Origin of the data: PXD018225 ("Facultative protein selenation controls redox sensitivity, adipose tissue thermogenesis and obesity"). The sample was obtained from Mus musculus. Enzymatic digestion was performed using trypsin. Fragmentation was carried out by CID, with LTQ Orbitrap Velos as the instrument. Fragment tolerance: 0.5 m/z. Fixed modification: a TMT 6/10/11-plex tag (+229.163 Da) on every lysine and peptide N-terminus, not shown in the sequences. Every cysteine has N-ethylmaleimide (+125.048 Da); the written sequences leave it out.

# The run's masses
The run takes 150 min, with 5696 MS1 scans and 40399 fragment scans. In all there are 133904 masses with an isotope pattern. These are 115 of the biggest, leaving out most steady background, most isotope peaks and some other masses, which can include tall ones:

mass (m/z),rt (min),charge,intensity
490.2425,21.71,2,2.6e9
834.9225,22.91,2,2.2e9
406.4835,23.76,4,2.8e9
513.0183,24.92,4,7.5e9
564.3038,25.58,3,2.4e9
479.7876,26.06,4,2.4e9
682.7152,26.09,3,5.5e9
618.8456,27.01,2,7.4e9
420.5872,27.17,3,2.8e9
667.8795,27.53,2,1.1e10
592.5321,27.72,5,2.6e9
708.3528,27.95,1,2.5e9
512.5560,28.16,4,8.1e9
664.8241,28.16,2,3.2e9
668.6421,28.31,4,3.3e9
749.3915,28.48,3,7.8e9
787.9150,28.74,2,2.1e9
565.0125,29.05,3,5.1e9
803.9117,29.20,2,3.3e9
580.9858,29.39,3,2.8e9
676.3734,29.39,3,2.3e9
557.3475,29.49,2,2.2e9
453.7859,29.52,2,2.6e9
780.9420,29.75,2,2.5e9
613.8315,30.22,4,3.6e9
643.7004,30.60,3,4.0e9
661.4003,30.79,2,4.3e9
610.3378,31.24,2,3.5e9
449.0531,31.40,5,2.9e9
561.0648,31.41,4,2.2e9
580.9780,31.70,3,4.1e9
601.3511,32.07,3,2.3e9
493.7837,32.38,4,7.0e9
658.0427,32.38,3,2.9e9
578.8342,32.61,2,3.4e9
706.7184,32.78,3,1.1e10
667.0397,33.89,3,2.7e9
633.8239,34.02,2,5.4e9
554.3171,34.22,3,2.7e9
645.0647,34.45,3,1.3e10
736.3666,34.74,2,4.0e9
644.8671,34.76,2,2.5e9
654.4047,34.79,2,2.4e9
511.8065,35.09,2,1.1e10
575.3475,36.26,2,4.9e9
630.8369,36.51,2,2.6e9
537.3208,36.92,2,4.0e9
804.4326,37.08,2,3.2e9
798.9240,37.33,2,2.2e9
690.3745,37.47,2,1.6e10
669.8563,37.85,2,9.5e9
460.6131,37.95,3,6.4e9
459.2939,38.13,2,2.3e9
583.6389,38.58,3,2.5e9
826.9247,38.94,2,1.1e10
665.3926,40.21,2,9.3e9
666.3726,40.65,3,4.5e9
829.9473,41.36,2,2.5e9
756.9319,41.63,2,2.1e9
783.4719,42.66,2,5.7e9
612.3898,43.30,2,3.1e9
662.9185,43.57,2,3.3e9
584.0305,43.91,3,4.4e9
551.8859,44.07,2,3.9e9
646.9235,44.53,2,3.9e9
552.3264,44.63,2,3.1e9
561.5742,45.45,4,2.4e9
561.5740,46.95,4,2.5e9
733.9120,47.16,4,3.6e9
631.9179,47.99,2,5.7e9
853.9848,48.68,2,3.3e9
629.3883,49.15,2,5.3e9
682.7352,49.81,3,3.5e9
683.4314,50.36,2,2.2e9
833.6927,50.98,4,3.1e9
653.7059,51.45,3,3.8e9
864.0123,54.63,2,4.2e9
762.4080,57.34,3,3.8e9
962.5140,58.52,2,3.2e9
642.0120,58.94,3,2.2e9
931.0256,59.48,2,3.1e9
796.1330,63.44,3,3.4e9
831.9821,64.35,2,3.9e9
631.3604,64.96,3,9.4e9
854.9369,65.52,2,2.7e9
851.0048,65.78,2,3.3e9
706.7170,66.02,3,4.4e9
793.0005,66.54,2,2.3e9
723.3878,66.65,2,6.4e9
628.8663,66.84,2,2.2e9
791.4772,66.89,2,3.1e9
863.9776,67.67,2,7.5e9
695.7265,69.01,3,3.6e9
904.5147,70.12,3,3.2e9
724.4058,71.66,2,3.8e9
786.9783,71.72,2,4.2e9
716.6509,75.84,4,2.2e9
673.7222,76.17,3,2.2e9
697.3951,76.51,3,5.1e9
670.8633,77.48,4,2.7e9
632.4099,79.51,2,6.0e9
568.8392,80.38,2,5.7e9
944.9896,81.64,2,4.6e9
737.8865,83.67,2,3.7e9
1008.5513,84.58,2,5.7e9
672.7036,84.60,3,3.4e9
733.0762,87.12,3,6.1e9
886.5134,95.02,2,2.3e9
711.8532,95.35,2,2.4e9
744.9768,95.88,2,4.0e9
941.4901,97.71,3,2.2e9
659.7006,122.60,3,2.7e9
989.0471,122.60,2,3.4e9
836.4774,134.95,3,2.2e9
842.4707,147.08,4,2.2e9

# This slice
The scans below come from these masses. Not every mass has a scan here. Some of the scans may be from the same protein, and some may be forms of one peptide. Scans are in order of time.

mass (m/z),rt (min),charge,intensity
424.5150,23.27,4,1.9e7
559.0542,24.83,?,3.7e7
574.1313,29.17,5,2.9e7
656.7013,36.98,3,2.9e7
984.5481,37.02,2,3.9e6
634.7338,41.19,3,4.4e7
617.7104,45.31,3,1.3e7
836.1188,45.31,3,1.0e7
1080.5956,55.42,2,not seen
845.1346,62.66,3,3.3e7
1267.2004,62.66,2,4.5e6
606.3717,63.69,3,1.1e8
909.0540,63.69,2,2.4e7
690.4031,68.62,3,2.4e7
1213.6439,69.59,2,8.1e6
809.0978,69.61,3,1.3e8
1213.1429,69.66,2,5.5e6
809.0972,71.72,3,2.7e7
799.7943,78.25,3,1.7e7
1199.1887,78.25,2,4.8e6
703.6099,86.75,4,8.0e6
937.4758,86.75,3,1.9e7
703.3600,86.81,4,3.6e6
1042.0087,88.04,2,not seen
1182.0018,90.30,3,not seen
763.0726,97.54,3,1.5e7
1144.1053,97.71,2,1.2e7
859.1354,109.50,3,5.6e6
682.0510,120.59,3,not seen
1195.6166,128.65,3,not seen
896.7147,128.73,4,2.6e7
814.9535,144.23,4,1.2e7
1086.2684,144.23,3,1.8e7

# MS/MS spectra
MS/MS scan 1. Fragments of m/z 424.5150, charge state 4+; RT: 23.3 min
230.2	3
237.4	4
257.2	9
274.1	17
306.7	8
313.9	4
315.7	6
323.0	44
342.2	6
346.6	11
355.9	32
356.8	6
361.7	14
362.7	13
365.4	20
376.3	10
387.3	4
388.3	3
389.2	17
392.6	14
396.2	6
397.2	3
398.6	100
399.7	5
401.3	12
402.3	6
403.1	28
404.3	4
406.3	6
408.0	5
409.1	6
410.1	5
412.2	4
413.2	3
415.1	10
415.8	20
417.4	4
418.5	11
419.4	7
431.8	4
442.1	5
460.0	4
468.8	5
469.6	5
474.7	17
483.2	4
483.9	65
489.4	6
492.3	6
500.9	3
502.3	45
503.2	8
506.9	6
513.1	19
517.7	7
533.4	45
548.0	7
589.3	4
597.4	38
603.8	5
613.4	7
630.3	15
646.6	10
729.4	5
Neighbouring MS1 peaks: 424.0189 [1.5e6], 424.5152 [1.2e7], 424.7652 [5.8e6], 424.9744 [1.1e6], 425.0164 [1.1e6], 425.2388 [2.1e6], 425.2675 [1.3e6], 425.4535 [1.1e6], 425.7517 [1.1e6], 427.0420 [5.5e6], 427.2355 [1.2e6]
Call: KHLEVQVEVR
Posterior probability: 0.99
Alternatives: -
Fragment assignments:
mz,ion
274.1,y2
403.1,y3
502.3,y4
630.3,y5
729.4,y6
365.4,y6^2+
483.9,b4^2+
533.4,b5^2+
355.9,b5^3+
597.4,b6^2+
398.6,b6^3+
257.2,y2-NH3
306.7,y5-H2O^2+
474.7,b8^3+ or b4-H2O^2+
404.3,y3 isotope
503.2,y4 isotope

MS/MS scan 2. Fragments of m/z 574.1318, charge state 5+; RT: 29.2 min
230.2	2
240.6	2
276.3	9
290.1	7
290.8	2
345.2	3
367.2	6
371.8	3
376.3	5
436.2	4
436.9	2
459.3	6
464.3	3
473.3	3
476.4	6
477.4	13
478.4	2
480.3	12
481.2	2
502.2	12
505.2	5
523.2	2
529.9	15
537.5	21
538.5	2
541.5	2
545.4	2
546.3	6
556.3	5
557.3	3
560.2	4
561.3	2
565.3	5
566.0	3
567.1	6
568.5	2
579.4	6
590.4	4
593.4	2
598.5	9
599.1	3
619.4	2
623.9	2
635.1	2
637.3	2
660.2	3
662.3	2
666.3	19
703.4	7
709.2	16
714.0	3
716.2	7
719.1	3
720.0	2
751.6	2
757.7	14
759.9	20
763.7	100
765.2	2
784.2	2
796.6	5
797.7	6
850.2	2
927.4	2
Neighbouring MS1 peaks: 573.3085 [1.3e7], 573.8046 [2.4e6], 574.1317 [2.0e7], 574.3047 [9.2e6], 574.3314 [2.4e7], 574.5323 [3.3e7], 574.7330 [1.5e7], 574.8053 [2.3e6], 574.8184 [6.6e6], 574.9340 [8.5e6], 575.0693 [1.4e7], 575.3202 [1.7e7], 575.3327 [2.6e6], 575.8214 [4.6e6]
Call: HLVYESDKNKDEMLTK
Posterior probability: 0.99
Alternatives: -
Fragment assignments:
mz,ion
376.3,y1
477.4,y2
590.4,y3
719.1,y8^2+
666.3,y11^3+
709.2,y12^3+
763.7,y13^3+
367.2,b1
480.3,b2
240.6,b2^2+
579.4,b3
371.8,b4^2+
537.5,b7^2+
759.9,b13^3+
478.4,y2 isotope
481.2,b2 isotope

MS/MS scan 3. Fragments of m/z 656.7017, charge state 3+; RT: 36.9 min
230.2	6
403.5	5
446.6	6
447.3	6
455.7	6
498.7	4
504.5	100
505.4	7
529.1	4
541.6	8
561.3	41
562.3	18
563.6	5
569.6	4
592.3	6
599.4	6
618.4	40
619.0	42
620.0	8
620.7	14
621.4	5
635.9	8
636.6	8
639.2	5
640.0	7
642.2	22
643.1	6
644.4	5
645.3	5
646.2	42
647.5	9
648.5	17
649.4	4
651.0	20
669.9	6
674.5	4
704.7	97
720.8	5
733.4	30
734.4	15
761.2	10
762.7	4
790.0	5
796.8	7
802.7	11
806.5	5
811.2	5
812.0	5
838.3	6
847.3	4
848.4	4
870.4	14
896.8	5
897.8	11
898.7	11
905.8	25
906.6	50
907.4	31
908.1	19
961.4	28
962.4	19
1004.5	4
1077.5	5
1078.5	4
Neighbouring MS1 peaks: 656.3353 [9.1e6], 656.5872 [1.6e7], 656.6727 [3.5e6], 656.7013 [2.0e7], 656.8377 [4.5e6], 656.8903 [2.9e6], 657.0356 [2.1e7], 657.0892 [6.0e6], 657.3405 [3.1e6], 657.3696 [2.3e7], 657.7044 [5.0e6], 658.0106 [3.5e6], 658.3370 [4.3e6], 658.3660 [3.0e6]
Call: FKASDLDGDLTATR
Posterior probability: 0.99
Alternatives: -
Fragment assignments:
mz,ion
561.3,y5
733.4,y7
961.4,y9
504.5,b5^2+
704.7,b9^2+
761.2,b10^2+
897.8,b13^2+
802.7,b11-H2O^2+ or b11-NH3^2+
651.0,prec-H2O^3+
562.3,y5 isotope
962.4,y9 isotope

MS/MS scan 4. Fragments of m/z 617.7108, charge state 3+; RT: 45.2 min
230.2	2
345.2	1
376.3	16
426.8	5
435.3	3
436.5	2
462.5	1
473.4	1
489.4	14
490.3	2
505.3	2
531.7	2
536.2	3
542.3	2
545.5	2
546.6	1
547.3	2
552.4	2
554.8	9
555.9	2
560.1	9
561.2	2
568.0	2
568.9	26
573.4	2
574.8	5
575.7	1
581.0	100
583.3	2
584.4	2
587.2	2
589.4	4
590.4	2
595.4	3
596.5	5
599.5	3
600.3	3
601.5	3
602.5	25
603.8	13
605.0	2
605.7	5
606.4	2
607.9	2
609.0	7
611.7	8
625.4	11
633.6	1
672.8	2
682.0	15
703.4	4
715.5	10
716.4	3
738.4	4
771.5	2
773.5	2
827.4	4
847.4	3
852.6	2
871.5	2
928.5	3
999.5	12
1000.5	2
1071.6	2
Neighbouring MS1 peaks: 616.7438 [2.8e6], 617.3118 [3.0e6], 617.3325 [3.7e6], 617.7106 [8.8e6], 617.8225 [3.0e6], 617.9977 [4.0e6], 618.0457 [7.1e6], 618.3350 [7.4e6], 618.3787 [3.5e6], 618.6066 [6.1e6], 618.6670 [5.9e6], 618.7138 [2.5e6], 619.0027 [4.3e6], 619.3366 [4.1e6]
Call: DSLGTPGAAHLIIK
Posterior probability: 0.99
Alternatives: -
Fragment assignments:
mz,ion
376.3,y1
489.4,y2
602.5,y3
715.5,y4
426.8,y5^2+
574.8,y9^2+
703.4,b5
928.5,b8
999.5,b9
568.9,b10^2+
682.0,b12^2+
738.4,b13^2+
560.1,b10-H2O^2+
625.4,b11^2+ or y10^2+
490.3,y2 isotope
716.4,y4 isotope
1000.5,b9 isotope

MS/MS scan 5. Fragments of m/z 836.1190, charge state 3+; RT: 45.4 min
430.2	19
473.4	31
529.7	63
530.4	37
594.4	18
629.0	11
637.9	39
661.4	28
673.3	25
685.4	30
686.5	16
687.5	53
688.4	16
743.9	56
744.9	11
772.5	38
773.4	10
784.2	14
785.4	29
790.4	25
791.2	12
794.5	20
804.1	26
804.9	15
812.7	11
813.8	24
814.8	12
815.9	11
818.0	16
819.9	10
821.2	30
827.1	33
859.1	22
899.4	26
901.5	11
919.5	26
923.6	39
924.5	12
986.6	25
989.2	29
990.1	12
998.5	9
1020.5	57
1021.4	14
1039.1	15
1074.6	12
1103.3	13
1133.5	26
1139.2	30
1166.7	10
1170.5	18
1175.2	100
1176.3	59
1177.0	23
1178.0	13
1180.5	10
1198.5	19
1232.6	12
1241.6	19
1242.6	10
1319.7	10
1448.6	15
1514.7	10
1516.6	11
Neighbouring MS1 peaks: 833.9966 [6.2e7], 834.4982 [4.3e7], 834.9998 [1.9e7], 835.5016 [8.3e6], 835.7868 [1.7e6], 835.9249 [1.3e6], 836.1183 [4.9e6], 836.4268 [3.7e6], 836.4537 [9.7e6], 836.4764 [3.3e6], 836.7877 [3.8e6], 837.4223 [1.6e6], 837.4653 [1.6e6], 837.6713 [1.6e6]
Call: AEVGKDESVITEEMN[Ammonia-loss]GK
Posterior probability: 0.75
Alternatives: other, probability 0.25
Fragment assignments:
mz,ion
530.4,y3
661.4,y4
790.4,y5
919.5,y6
1020.5,y7
1133.5,y8
1232.6,y9
1319.7,y10
1448.6,y11
1039.1,y15^2+
430.2,b2
529.7,b6^2+
594.4,b7^2+
637.9,b8^2+
687.5,b9^2+
743.9,b10^2+
794.5,b11^2+
859.1,b12^2+
923.6,b13^2+
989.2,b14^2+
629.0,b8-H2O^2+
785.4,b11-H2O^2+
1021.4,y7 isotope

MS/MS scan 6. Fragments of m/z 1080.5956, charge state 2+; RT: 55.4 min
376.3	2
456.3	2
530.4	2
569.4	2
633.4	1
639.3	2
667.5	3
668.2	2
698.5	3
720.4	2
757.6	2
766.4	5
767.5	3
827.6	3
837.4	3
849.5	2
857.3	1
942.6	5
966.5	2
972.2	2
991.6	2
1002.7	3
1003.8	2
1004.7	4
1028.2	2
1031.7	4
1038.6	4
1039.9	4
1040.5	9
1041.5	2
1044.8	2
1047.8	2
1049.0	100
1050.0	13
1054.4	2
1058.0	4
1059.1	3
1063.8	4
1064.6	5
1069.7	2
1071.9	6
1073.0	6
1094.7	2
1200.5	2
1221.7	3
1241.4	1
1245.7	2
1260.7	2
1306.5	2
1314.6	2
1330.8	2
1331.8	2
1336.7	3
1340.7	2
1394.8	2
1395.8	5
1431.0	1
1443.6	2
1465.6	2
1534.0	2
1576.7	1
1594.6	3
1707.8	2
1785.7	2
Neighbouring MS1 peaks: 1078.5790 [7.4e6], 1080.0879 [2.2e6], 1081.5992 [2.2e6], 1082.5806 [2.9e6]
Call: WNHVAQQFVM[Oxidation]GQLK
Posterior probability: 0.90
Alternatives: -
Fragment assignments:
mz,ion
376.3,y1
667.5,b3
766.4,b4
837.4,b5
767.5,b4 isotope

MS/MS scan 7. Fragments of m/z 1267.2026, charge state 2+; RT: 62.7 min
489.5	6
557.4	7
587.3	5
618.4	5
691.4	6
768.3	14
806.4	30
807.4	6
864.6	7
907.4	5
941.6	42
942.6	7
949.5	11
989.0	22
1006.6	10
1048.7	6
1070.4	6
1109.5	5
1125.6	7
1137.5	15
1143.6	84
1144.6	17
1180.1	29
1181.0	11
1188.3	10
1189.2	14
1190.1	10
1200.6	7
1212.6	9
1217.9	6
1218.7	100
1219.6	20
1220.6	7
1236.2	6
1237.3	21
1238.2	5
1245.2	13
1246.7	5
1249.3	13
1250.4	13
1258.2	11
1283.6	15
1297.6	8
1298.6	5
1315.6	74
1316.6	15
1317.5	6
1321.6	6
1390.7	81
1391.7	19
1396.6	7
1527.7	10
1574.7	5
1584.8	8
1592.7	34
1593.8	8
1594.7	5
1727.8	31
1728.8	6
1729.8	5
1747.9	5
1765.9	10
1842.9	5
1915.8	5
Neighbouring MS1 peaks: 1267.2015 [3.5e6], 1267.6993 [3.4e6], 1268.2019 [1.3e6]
Call: IVDRIDSDGDGLVTTEELK
Posterior probability: 0.99
Alternatives: -
Fragment assignments:
mz,ion
489.5,y2
618.4,y3
949.5,y6
1048.7,y7
1218.7,y9
1390.7,y11
1592.7,y13
989.0,y16^2+
557.4,b3
941.6,b6
1143.6,b8
1315.6,b10
1584.8,b13
1915.8,b16
1574.7,y13-H2O
1125.6,b8-H2O
1297.6,b10-H2O
1258.2,prec-H2O^2+
942.6,b6 isotope
1144.6,b8 isotope
1219.6,y9 isotope
1316.6,b10 isotope
1391.7,y11 isotope
1593.8,y13 isotope

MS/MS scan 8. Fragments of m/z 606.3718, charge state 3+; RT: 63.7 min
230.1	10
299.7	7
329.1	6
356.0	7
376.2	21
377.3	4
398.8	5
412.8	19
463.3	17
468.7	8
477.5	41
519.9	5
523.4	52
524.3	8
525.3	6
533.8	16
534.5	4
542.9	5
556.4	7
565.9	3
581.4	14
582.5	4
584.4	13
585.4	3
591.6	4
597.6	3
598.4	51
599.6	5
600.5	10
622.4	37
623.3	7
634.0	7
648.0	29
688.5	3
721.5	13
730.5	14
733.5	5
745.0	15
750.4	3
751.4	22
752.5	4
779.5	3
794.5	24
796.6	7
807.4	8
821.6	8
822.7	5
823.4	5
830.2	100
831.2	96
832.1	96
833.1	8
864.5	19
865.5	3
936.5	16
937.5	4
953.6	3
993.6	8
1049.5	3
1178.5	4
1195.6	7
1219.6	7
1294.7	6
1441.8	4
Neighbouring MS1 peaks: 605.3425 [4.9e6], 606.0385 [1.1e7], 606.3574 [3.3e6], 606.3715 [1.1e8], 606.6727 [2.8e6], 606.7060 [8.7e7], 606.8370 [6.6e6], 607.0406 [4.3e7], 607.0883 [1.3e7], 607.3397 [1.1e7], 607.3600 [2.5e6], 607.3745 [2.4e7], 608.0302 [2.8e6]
Call: VLRPEELEVFK
Posterior probability: 0.99
Alternatives: -
Fragment assignments:
mz,ion
376.2,y1
523.4,y2
622.4,y3
751.4,y4
864.5,y5
993.6,y6
1219.6,y8
688.5,y9^2+
745.0,y10^2+
329.1,b1
299.7,b3^2+
412.8,b5^2+
953.6,b6
477.5,b6^2+
533.8,b7^2+
1195.6,b8
1294.7,b9
648.0,b9^2+
1441.8,b10
721.5,b10^2+
733.5,y4-H2O
581.4,b3-NH3
936.5,b6-NH3
598.4,b3 or b8^2+
600.5,prec-H2O^3+
377.3,y1 isotope
524.3,y2 isotope
582.5,b3-NH3 isotope
623.3,y3 isotope
752.5,y4 isotope
865.5,y5 isotope
937.5,b6-NH3 isotope

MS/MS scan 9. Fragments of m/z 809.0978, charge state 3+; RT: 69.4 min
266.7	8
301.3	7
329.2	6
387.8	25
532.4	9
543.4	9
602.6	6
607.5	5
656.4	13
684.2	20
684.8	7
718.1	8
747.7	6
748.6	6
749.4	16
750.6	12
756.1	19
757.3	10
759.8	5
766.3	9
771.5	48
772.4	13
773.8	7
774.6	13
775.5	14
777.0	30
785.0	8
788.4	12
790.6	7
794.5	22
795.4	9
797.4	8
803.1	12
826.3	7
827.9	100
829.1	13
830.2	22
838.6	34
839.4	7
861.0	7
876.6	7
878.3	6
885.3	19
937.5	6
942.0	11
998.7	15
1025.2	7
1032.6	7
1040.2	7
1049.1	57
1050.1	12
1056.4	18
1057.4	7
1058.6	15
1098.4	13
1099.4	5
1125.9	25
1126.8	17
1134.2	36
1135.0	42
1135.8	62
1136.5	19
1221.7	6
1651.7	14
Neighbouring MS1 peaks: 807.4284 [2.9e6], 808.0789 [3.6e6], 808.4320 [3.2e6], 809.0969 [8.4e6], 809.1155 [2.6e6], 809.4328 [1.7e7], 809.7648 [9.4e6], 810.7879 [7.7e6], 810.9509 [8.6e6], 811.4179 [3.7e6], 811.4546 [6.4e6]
Call: VTLLDGTEYSCDLEKR
Posterior probability: 0.99
Alternatives: -
Fragment assignments:
mz,ion
532.4,y2
266.7,y2^2+
774.6,y4
387.8,y4^2+
684.2,y8^2+
827.9,y11^2+
885.3,y12^2+
942.0,y13^2+
998.7,y14^2+
1049.1,y15^2+
329.2,b1
543.4,b3
656.4,b4
771.5,b5
1058.6,b8
1221.7,b9
1651.7,b12
826.3,b12^2+
1125.9,b15^2+
1040.2,y15-H2O^2+
759.8,b11-H2O^2+
301.3,a1
803.1,prec-H2O^3+
772.4,b5 isotope

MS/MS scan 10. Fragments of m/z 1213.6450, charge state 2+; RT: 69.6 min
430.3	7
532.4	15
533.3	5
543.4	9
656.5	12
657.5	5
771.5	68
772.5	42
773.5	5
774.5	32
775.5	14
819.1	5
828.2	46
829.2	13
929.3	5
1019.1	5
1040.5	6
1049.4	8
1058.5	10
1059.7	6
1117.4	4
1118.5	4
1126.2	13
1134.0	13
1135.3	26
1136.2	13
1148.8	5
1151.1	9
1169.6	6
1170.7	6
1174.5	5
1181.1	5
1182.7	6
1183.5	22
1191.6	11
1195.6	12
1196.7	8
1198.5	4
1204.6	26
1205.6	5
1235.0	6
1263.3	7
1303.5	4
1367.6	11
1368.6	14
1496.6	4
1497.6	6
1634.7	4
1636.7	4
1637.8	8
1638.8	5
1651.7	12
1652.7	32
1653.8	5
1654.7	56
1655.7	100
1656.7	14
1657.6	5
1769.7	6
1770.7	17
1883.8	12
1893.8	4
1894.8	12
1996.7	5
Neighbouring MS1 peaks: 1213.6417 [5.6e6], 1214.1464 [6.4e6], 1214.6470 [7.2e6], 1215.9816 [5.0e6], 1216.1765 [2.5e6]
Call: VTLLDGTEYSCDLEKR picked at isotope +1
Posterior probability: 0.99
Alternatives: -
Fragment assignments:
mz,ion
532.4,y2
774.5,y4
1204.6,y7
1367.6,y8
1496.6,y9
1654.7,y11
828.2,y11^2+
1769.7,y12
1049.4,y15^2+
430.3,b2
543.4,b3
656.5,b4
771.5,b5
1058.5,b8
1651.7,b12
1893.8,b14
1126.2,b15^2+
1636.7,y11-H2O
1637.8,y11-NH3
1040.5,b8-H2O
533.3,y2 isotope
657.5,b4 isotope
772.5,b5 isotope
775.5,y4 isotope
1059.7,b8 isotope
1205.6,y7 isotope
1638.8,y11-NH3 isotope

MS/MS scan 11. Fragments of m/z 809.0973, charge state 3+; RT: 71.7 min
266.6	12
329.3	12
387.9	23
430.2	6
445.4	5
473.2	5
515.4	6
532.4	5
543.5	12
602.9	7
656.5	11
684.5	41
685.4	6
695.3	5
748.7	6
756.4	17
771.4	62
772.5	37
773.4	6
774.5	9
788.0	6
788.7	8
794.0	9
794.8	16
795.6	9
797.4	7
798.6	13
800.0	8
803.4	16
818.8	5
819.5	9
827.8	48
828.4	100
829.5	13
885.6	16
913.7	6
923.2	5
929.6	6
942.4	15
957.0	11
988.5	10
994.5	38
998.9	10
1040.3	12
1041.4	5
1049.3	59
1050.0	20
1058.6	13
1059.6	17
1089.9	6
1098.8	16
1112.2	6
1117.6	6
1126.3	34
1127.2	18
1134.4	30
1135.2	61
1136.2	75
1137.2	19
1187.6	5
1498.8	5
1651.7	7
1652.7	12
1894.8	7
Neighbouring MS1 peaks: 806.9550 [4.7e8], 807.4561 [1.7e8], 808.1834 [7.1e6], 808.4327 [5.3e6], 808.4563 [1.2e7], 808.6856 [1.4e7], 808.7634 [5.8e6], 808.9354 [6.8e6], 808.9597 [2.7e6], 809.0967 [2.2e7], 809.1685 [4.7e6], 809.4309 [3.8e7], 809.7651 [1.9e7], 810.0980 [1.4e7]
Same precursor as scan 9, but 2 min later. Recurring here: scan 9's y4, y4^2+, y8^2+, y11^2+, y12^2+, y13^2+, y14^2+ and y15^2+.
Call: VTLLDGTEYSCDLEKR
Posterior probability: 0.99
Alternatives: -
Fragment assignments:
mz,ion
532.4,y2
266.6,y2^2+
774.5,y4
387.9,y4^2+
445.4,y5^2+
1117.6,y6
684.5,y8^2+
748.7,y9^2+
827.8,y11^2+
885.6,y12^2+
942.4,y13^2+
998.9,y14^2+
1049.3,y15^2+
329.3,b1
430.2,b2
543.5,b3
656.5,b4
771.4,b5
828.4,b6
929.6,b7
1058.6,b8
1651.7,b12
1126.3,b15^2+
756.4,y4-H2O
1187.6,y7-NH3
803.4,prec-H2O^3+
772.5,b5 isotope
829.5,b6 isotope

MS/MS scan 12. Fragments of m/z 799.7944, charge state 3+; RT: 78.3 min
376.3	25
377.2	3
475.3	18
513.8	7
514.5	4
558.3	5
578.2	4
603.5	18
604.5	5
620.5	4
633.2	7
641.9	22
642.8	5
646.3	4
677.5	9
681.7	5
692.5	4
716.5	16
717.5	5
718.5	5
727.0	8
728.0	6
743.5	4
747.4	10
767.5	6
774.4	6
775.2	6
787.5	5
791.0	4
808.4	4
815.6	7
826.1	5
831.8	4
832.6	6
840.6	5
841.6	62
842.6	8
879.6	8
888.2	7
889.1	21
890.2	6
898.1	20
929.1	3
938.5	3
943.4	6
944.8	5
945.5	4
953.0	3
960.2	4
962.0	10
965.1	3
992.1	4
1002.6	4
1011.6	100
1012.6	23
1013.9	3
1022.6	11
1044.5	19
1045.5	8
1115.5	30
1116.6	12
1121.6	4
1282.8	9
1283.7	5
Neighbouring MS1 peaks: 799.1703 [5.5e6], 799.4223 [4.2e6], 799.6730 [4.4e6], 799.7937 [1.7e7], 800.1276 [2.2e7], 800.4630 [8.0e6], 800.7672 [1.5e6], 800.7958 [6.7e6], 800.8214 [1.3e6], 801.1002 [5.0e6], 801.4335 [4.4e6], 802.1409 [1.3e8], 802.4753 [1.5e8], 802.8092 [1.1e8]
Call: DGLMTPTVAPNGAQVLQVK
Posterior probability: 0.99
Alternatives: -
Fragment assignments:
mz,ion
376.3,y1
475.3,y2
603.5,y3
716.5,y4
815.6,y5
1282.8,y10
641.9,y10^2+
677.5,y11^2+
727.0,y12^2+
826.1,y14^2+
646.3,b4
747.4,b5
945.5,b7
1044.5,b8
1115.5,b9
558.3,b9^2+
692.5,b12^2+
841.6,b15^2+
898.1,b16^2+
962.0,b17^2+
1011.6,b18^2+
889.1,b16-H2O^2+
953.0,b17-H2O^2+
377.2,y1 isotope
604.5,y3 isotope
717.5,y4 isotope
1045.5,b8 isotope
1116.6,b9 isotope
1283.7,y10 isotope

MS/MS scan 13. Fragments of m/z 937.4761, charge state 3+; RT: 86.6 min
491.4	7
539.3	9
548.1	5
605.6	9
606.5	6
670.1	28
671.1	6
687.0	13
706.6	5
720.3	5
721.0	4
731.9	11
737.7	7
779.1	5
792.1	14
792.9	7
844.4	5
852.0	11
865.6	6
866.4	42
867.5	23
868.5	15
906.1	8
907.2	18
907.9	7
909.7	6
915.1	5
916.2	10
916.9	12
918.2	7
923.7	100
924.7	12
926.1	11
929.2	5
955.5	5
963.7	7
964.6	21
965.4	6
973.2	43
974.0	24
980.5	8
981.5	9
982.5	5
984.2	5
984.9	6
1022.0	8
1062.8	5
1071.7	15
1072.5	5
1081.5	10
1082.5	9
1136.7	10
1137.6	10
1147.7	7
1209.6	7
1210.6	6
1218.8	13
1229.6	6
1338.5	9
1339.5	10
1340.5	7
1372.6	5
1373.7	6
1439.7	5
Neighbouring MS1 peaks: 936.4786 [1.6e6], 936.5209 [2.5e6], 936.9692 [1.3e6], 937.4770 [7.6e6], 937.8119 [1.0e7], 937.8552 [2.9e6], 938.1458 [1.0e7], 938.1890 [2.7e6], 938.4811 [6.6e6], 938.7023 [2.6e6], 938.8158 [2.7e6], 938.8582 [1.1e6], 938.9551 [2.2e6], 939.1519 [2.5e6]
Call: QWGHNELDEPFFTNPVMYK
Posterior probability: 0.99
Alternatives: -
Fragment assignments:
mz,ion
539.3,y2
866.4,y5
980.5,y6
1081.5,y7
981.5,b6
605.6,b8^2+
1338.5,b9
792.1,b11^2+
865.6,b12^2+
916.2,b13^2+
973.2,b14^2+
1136.7,b17^2+
720.3,b4-H2O
670.1,b9^2+ or y3
867.5,y5 isotope
982.5,b6 isotope

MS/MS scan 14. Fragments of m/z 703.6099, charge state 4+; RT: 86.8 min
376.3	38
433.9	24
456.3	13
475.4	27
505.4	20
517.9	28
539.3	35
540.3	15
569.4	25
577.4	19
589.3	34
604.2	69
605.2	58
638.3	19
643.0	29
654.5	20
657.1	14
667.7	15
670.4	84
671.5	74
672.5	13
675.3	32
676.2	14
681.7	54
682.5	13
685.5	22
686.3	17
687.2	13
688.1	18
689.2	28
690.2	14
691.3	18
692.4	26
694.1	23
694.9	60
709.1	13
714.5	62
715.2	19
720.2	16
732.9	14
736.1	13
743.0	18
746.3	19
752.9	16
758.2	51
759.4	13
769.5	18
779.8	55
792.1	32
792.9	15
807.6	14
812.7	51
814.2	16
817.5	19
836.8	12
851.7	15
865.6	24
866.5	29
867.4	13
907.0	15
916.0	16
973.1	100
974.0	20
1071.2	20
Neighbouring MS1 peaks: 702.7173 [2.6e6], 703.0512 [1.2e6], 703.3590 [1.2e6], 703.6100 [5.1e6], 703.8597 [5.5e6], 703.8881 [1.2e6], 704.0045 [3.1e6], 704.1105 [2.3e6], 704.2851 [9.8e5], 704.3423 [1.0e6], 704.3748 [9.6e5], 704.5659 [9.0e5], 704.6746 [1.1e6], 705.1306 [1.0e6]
Call: QWGHNELDEPFFTNPVMYK picked at isotope +1
Posterior probability: 0.99
Alternatives: -
Fragment assignments:
mz,ion
376.3,y1
539.3,y2
670.4,y3
769.5,y4
866.5,y5
433.9,y5^2+
792.1,b11^2+
865.6,b12^2+
973.1,b14^2+
1071.2,b16^2+
916.0,b13^2+ or y13^2+
540.3,y2 isotope
867.4,y5 isotope

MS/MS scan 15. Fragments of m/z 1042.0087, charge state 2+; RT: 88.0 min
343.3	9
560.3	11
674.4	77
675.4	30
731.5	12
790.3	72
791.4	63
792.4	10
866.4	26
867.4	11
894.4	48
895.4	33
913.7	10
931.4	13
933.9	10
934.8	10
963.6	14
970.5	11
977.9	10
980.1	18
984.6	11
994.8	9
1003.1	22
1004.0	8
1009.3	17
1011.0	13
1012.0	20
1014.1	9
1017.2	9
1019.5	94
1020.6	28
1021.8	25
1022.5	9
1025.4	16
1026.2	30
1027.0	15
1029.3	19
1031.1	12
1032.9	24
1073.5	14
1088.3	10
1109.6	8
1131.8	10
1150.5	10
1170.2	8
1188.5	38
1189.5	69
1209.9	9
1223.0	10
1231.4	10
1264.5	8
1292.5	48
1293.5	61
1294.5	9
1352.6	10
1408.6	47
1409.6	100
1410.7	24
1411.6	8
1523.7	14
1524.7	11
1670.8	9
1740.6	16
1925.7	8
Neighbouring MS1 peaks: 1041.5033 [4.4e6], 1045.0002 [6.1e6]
Call: ISEDGYPWDMVFHTR picked at isotope +1
Posterior probability: 0.99
Alternatives: -
Fragment assignments:
mz,ion
560.3,y4
790.3,y6
1188.5,y9
1408.6,y11
1523.7,y12
343.3,b1
674.4,b4
731.5,b5
894.4,b6
1292.5,b9
1073.5,y8-H2O
866.4,a6
1264.5,a9
675.4,b4 isotope
895.4,b6 isotope
1524.7,y12 isotope

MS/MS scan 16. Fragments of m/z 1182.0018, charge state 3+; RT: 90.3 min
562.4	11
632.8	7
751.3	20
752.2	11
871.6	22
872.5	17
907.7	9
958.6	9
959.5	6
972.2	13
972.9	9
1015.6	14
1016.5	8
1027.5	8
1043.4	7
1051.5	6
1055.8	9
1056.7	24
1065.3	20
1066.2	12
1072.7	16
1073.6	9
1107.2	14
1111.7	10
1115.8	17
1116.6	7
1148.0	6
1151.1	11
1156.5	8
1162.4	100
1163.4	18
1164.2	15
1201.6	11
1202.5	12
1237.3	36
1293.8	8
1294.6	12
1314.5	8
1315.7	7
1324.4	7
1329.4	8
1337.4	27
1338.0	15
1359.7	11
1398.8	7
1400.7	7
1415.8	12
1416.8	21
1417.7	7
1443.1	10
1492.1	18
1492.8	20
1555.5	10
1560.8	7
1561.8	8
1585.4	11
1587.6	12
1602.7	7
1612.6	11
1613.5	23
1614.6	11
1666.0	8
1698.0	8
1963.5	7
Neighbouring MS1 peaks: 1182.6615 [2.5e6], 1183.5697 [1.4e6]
Call: KTDLSEQVSNGPVESVTLENSPLVWK
Posterior probability: 0.90
Alternatives: -
Fragment assignments:
mz,ion
562.4,y2
871.6,y5
958.6,y6
1072.7,y7
1201.6,y8
1415.8,y10
1359.7,b8
1560.8,b10
907.7,b13^2+
972.2,b14^2+
1015.6,b15^2+
1065.3,b16^2+
1115.8,b17^2+
1293.8,b20^2+
1337.4,b21^2+
1492.1,b24^2+
1398.8,y10-NH3
1698.0,b12-NH3
959.5,y6 isotope
1073.6,y7 isotope
1561.8,b10 isotope

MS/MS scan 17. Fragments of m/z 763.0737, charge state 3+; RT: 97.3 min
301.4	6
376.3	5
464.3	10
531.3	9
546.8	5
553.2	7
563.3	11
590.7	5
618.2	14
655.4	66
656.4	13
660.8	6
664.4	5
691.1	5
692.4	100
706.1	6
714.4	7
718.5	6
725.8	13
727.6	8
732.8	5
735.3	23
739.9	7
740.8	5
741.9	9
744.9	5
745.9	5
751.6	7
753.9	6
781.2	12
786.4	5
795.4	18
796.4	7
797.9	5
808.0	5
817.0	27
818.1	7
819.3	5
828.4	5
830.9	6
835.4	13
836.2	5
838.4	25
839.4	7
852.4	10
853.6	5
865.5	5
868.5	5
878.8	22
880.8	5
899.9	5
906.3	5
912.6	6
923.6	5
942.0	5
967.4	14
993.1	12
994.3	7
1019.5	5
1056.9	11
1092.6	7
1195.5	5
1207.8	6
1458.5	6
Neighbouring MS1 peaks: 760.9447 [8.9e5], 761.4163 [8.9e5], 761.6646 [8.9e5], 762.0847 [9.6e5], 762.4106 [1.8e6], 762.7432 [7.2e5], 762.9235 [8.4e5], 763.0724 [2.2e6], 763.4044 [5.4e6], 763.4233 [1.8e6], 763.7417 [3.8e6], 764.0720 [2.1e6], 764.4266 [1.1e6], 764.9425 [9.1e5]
Call: LAIGAPPGWDLEGYSDIQR
Posterior probability: 0.99
Alternatives: -
Fragment assignments:
mz,ion
531.3,y4
618.2,y5
781.2,y6
838.4,y7
967.4,y8
1195.5,y10
817.0,y14^2+
852.4,y15^2+
655.4,b5
1092.6,b9
546.8,b9^2+
1207.8,b10
660.8,b11^2+
725.8,b12^2+
753.9,b13^2+
835.4,b14^2+
878.8,b15^2+
993.1,b17^2+
1056.9,b18^2+
744.9,b13-H2O^2+
656.4,b5 isotope
839.4,y7 isotope

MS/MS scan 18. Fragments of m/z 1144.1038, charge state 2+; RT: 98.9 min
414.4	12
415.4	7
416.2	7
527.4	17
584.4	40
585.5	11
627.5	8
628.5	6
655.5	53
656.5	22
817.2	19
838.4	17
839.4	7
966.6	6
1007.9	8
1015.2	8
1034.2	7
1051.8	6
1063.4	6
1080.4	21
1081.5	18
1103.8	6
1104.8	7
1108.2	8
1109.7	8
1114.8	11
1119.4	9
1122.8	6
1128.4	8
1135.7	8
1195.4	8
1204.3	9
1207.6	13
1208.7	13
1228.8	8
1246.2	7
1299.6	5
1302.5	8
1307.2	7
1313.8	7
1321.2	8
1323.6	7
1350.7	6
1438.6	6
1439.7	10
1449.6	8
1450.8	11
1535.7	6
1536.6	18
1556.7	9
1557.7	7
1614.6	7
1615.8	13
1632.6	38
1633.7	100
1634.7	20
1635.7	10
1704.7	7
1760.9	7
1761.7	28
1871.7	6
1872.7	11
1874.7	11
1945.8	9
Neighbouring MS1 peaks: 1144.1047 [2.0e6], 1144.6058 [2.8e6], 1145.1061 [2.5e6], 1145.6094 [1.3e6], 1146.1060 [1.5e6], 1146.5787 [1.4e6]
The same neutral mass as scan 17, at another charge, but 2 min later. The peaks in common include that scan's b5, b10, y7, y10 and y14^2+.
Call: LAIGAPPGWDLEGYSDIQR
Posterior probability: 0.99
Alternatives: -
Fragment assignments:
mz,ion
838.4,y7
1080.4,y9
1195.4,y10
1438.6,y12
1535.7,y13
1632.6,y14
817.2,y14^2+
1760.9,y16
414.4,b2
527.4,b3
584.4,b4
655.5,b5
1207.6,b10
1449.6,b12
1871.7,b16
1063.4,y9-NH3
1614.6,y14-H2O
1615.8,y14-NH3
627.5,a5
585.5,b4 isotope
656.5,b5 isotope
839.4,y7 isotope
1081.5,y9 isotope
1208.7,b10 isotope

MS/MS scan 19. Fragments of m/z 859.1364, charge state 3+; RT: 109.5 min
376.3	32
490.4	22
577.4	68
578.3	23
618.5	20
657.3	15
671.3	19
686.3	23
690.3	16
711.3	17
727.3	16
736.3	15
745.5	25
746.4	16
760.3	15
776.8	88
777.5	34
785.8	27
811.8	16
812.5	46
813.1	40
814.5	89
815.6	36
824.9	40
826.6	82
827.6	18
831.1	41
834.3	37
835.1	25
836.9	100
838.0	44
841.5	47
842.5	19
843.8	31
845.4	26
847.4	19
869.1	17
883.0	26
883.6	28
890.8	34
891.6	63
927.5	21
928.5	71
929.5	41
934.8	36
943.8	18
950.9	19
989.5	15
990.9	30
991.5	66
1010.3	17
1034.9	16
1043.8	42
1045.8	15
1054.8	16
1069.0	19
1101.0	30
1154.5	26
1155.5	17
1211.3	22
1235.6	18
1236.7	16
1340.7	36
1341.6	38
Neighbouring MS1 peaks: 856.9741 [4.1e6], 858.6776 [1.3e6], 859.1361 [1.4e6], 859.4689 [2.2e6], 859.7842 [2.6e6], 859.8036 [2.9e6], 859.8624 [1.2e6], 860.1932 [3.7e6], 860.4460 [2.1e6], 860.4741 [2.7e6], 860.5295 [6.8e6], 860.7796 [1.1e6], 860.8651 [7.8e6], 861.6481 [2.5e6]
Call: AGELEQAPEWPFTLSISNK
Posterior probability: 0.99
Alternatives: -
Fragment assignments:
mz,ion
376.3,y1
490.4,y2
577.4,y3
777.5,y5
991.5,y7
1235.6,y9
618.5,y9^2+
824.9,y12^2+
928.5,b7
1154.5,b9
1340.7,b10
671.3,b10^2+
843.8,b13^2+
1043.8,b17^2+
711.3,y10^2+ or b5-H2O
578.3,y3 isotope
929.5,b7 isotope
1155.5,b9 isotope
1236.7,y9 isotope

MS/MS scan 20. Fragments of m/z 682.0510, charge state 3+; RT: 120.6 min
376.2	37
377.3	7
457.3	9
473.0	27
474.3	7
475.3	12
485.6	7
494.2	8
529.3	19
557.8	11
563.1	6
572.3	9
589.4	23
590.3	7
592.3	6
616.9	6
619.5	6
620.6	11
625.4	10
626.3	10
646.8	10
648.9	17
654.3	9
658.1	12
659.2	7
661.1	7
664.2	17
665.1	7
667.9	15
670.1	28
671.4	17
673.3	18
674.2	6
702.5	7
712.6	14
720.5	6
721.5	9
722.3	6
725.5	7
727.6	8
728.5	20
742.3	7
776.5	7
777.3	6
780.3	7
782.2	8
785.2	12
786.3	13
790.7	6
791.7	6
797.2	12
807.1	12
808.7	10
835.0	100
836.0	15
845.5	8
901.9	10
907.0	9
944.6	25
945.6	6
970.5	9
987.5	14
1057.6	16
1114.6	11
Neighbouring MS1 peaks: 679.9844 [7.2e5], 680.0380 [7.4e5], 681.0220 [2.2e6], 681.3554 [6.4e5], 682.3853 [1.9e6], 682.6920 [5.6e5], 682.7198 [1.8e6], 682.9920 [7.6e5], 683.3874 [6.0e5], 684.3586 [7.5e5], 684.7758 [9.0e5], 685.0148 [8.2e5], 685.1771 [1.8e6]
Call: LNPQDFIGCLNVK
Posterior probability: 0.99
Alternatives: -
Fragment assignments:
mz,ion
376.2,y1
475.3,y2
589.4,y3
702.5,y4
987.5,y6
494.2,y6^2+
457.3,b2
944.6,b6
473.0,b6^2+
1057.6,b7
529.3,b7^2+
1114.6,b8
557.8,b8^2+
728.5,b10^2+
835.0,b12^2+
572.3,y3-NH3
970.5,y6-NH3
780.3,b5-NH3
776.5,b11-H2O^2+
377.3,y1 isotope
590.3,y3 isotope
945.6,b6 isotope

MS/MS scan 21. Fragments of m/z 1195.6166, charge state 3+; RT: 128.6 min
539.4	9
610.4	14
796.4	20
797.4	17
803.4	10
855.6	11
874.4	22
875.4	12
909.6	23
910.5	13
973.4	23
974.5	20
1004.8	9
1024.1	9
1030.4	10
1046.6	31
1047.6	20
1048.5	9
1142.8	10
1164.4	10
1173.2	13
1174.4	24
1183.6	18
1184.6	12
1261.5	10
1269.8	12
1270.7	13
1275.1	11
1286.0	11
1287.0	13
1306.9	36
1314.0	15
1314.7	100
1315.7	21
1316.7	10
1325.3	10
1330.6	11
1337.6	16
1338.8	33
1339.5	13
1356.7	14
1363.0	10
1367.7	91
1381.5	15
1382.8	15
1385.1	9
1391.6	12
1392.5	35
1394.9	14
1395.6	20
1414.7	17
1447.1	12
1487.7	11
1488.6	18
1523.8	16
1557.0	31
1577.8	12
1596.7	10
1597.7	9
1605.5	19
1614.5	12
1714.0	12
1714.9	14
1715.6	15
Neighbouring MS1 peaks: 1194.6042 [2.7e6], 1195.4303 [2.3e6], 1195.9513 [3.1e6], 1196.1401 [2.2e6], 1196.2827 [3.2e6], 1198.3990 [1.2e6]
Call: QDSNEAVGGFFSQIGQLYMVHHLWAYK picked at isotope +1
Posterior probability: 0.70
Alternatives: other, probability 0.30
Fragment assignments:
mz,ion
539.4,y2
610.4,y3
796.4,y4
1046.6,y6
1183.6,y7
803.4,b5
874.4,b6
973.4,b7
1030.4,b8
1381.5,b11
1596.7,b13
855.6,b14^2+
1004.8,b17^2+
1269.8,b21^2+
1394.9,b23^2+
1487.7,b24^2+
909.6,y5 or y12^2+
875.4,b6 isotope
1047.6,y6 isotope
1184.6,y7 isotope
1597.7,b13 isotope

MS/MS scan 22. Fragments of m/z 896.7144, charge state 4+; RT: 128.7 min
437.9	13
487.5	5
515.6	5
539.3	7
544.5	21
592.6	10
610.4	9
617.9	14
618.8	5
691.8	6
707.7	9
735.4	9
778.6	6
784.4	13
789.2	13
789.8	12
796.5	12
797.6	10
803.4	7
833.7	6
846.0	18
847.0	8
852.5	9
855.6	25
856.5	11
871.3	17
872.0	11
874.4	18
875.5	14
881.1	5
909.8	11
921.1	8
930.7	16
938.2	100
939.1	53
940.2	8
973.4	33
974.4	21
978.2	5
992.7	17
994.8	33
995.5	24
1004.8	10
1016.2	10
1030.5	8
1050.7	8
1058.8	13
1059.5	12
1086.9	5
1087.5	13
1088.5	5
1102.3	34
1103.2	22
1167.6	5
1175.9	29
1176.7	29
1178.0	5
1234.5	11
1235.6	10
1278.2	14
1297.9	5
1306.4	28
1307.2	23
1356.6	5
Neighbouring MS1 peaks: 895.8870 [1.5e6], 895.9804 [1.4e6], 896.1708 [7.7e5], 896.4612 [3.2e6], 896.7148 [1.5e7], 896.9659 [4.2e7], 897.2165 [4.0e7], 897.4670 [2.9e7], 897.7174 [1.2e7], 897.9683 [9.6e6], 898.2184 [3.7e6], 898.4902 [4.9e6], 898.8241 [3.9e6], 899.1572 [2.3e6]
Call: QDSNEAVGGFFSQIGQLYMVHHLWAYK
Posterior probability: 0.99
Alternatives: -
Fragment assignments:
mz,ion
539.3,y2
610.4,y3
796.5,y4
592.6,y7^2+
707.7,y9^2+
789.2,y10^2+
938.2,y13^2+
994.8,y14^2+
1058.8,y15^2+
1102.3,y16^2+
1175.9,y17^2+
784.4,y17^3+
1306.4,y20^2+
871.3,y20^3+
803.4,b5
874.4,b6
973.4,b7
1030.5,b8
1087.5,b9
1234.5,b10
855.6,b14^2+
1004.8,b17^2+
974.4,b7 isotope
1088.5,b9 isotope
1235.6,b10 isotope

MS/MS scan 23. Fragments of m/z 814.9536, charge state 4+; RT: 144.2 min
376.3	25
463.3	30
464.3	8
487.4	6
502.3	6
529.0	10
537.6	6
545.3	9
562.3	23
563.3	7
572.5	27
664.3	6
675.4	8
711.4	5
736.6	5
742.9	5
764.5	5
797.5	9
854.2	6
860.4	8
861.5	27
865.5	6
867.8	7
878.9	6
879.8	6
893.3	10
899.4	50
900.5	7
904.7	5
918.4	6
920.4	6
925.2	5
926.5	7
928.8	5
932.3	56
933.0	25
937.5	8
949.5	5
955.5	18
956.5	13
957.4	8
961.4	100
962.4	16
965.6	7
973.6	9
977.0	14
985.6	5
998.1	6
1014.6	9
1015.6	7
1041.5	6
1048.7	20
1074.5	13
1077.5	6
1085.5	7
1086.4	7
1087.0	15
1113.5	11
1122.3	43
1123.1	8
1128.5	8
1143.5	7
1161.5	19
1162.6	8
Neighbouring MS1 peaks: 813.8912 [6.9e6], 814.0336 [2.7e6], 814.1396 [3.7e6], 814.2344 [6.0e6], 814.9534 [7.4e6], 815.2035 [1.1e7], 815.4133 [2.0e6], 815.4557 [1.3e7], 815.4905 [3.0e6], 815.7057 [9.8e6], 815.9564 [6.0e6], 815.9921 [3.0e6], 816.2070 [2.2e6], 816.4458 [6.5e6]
Call: TLVDMALTSPLQDDSINQAPLEIVSK
Posterior probability: 0.99
Alternatives: -
Fragment assignments:
mz,ion
376.3,y1
463.3,y2
562.3,y3
675.4,y4
1014.6,y7
764.5,y12^2+
1048.7,y17^2+
860.4,b6
973.6,b7
1074.5,b8
865.5,b14^2+
965.6,b16^2+
1087.0,b18^2+
1122.3,b19^2+
545.3,y3-NH3
955.5,b7-H2O
1077.5,b18-H2O^2+
1113.5,b19-H2O^2+ or b19-NH3^2+
1161.5,b9 or b20-H2O^2+
464.3,y2 isotope
563.3,y3 isotope
956.5,b7-H2O isotope
1015.6,y7 isotope

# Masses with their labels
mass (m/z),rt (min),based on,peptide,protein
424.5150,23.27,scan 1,KHLEVQVEVR,Epb41l2
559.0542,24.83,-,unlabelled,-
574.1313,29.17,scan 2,HLVYESDKNKDEMLTK,Rcn1
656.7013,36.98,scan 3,FKASDLDGDLTATR,Rcn1
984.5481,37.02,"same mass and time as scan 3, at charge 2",FKASDLDGDLTATR,Rcn1
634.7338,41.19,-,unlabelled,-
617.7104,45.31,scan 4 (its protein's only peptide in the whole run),DSLGTPGAAHLIIK,Bloc1s5 (rests on one peptide)
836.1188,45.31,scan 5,AEVGKDESVITEEMN[Ammonia-loss]GK (uncertain),"Epb41l2, if the peptide is right"
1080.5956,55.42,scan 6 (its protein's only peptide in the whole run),WNHVAQQFVM[Oxidation]GQLK,Fads3 (rests on one peptide)
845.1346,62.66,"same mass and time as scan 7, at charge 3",IVDRIDSDGDGLVTTEELK,Rcn1
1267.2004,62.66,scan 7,IVDRIDSDGDGLVTTEELK,Rcn1
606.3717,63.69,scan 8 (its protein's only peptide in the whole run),VLRPEELEVFK,Mthfd2 (rests on one peptide)
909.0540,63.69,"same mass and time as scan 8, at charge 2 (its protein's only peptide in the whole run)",VLRPEELEVFK,Mthfd2 (rests on one peptide)
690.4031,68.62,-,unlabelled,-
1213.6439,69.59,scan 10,VTLLDGTEYSCDLEKR picked at isotope +1,Epb41l2
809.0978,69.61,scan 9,VTLLDGTEYSCDLEKR,Epb41l2
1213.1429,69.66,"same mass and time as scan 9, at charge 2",VTLLDGTEYSCDLEKR,Epb41l2
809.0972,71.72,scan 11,VTLLDGTEYSCDLEKR,Epb41l2
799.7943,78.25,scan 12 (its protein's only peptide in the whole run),DGLMTPTVAPNGAQVLQVK,Peg10 (rests on one peptide)
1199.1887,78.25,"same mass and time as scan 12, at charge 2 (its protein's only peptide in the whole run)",DGLMTPTVAPNGAQVLQVK,Peg10 (rests on one peptide)
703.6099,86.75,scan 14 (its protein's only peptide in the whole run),QWGHNELDEPFFTNPVMYK picked at isotope +1,Dhtkd1 (rests on one peptide)
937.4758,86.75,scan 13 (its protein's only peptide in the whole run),QWGHNELDEPFFTNPVMYK,Dhtkd1 (rests on one peptide)
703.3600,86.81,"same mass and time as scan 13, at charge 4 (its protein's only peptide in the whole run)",QWGHNELDEPFFTNPVMYK,Dhtkd1 (rests on one peptide)
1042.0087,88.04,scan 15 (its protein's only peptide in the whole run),ISEDGYPWDMVFHTR picked at isotope +1,Fmo2 (rests on one peptide)
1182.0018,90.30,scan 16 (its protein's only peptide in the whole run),KTDLSEQVSNGPVESVTLENSPLVWK,Strn4 (rests on one peptide)
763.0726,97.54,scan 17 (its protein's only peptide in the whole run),LAIGAPPGWDLEGYSDIQR,Envelope protein (Q3U4K5) (rests on one peptide)
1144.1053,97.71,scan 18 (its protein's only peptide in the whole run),LAIGAPPGWDLEGYSDIQR,Envelope protein (Q3U4K5) (rests on one peptide)
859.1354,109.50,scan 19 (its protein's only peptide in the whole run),AGELEQAPEWPFTLSISNK,Rtkn (rests on one peptide)
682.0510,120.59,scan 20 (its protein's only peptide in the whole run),LNPQDFIGCLNVK,Cidec (rests on one peptide)
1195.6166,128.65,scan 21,QDSNEAVGGFFSQIGQLYMVHHLWAYK picked at isotope +1 (uncertain),"Nipsnap2, if the peptide is right"
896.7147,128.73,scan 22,QDSNEAVGGFFSQIGQLYMVHHLWAYK,Nipsnap2
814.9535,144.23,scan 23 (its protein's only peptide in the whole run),TLVDMALTSPLQDDSINQAPLEIVSK,Cmip (rests on one peptide)
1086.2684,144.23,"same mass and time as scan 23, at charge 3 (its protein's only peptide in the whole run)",TLVDMALTSPLQDDSINQAPLEIVSK,Cmip (rests on one peptide)

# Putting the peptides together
- Scans 1, 9, 10 and 11: 2 peptides of Band 4.1-like protein 2 (Epb41l2, O70318). These scans cover residues 135-144 and 215-230 of its 988 residues. Scan 5 may belong here too.
- Scans 2, 3 and 7: 3 peptides of Reticulocalbin-1 (Rcn1, Q05186). These scans cover residues 81-99, 169-182 and 281-296 of its 325 residues.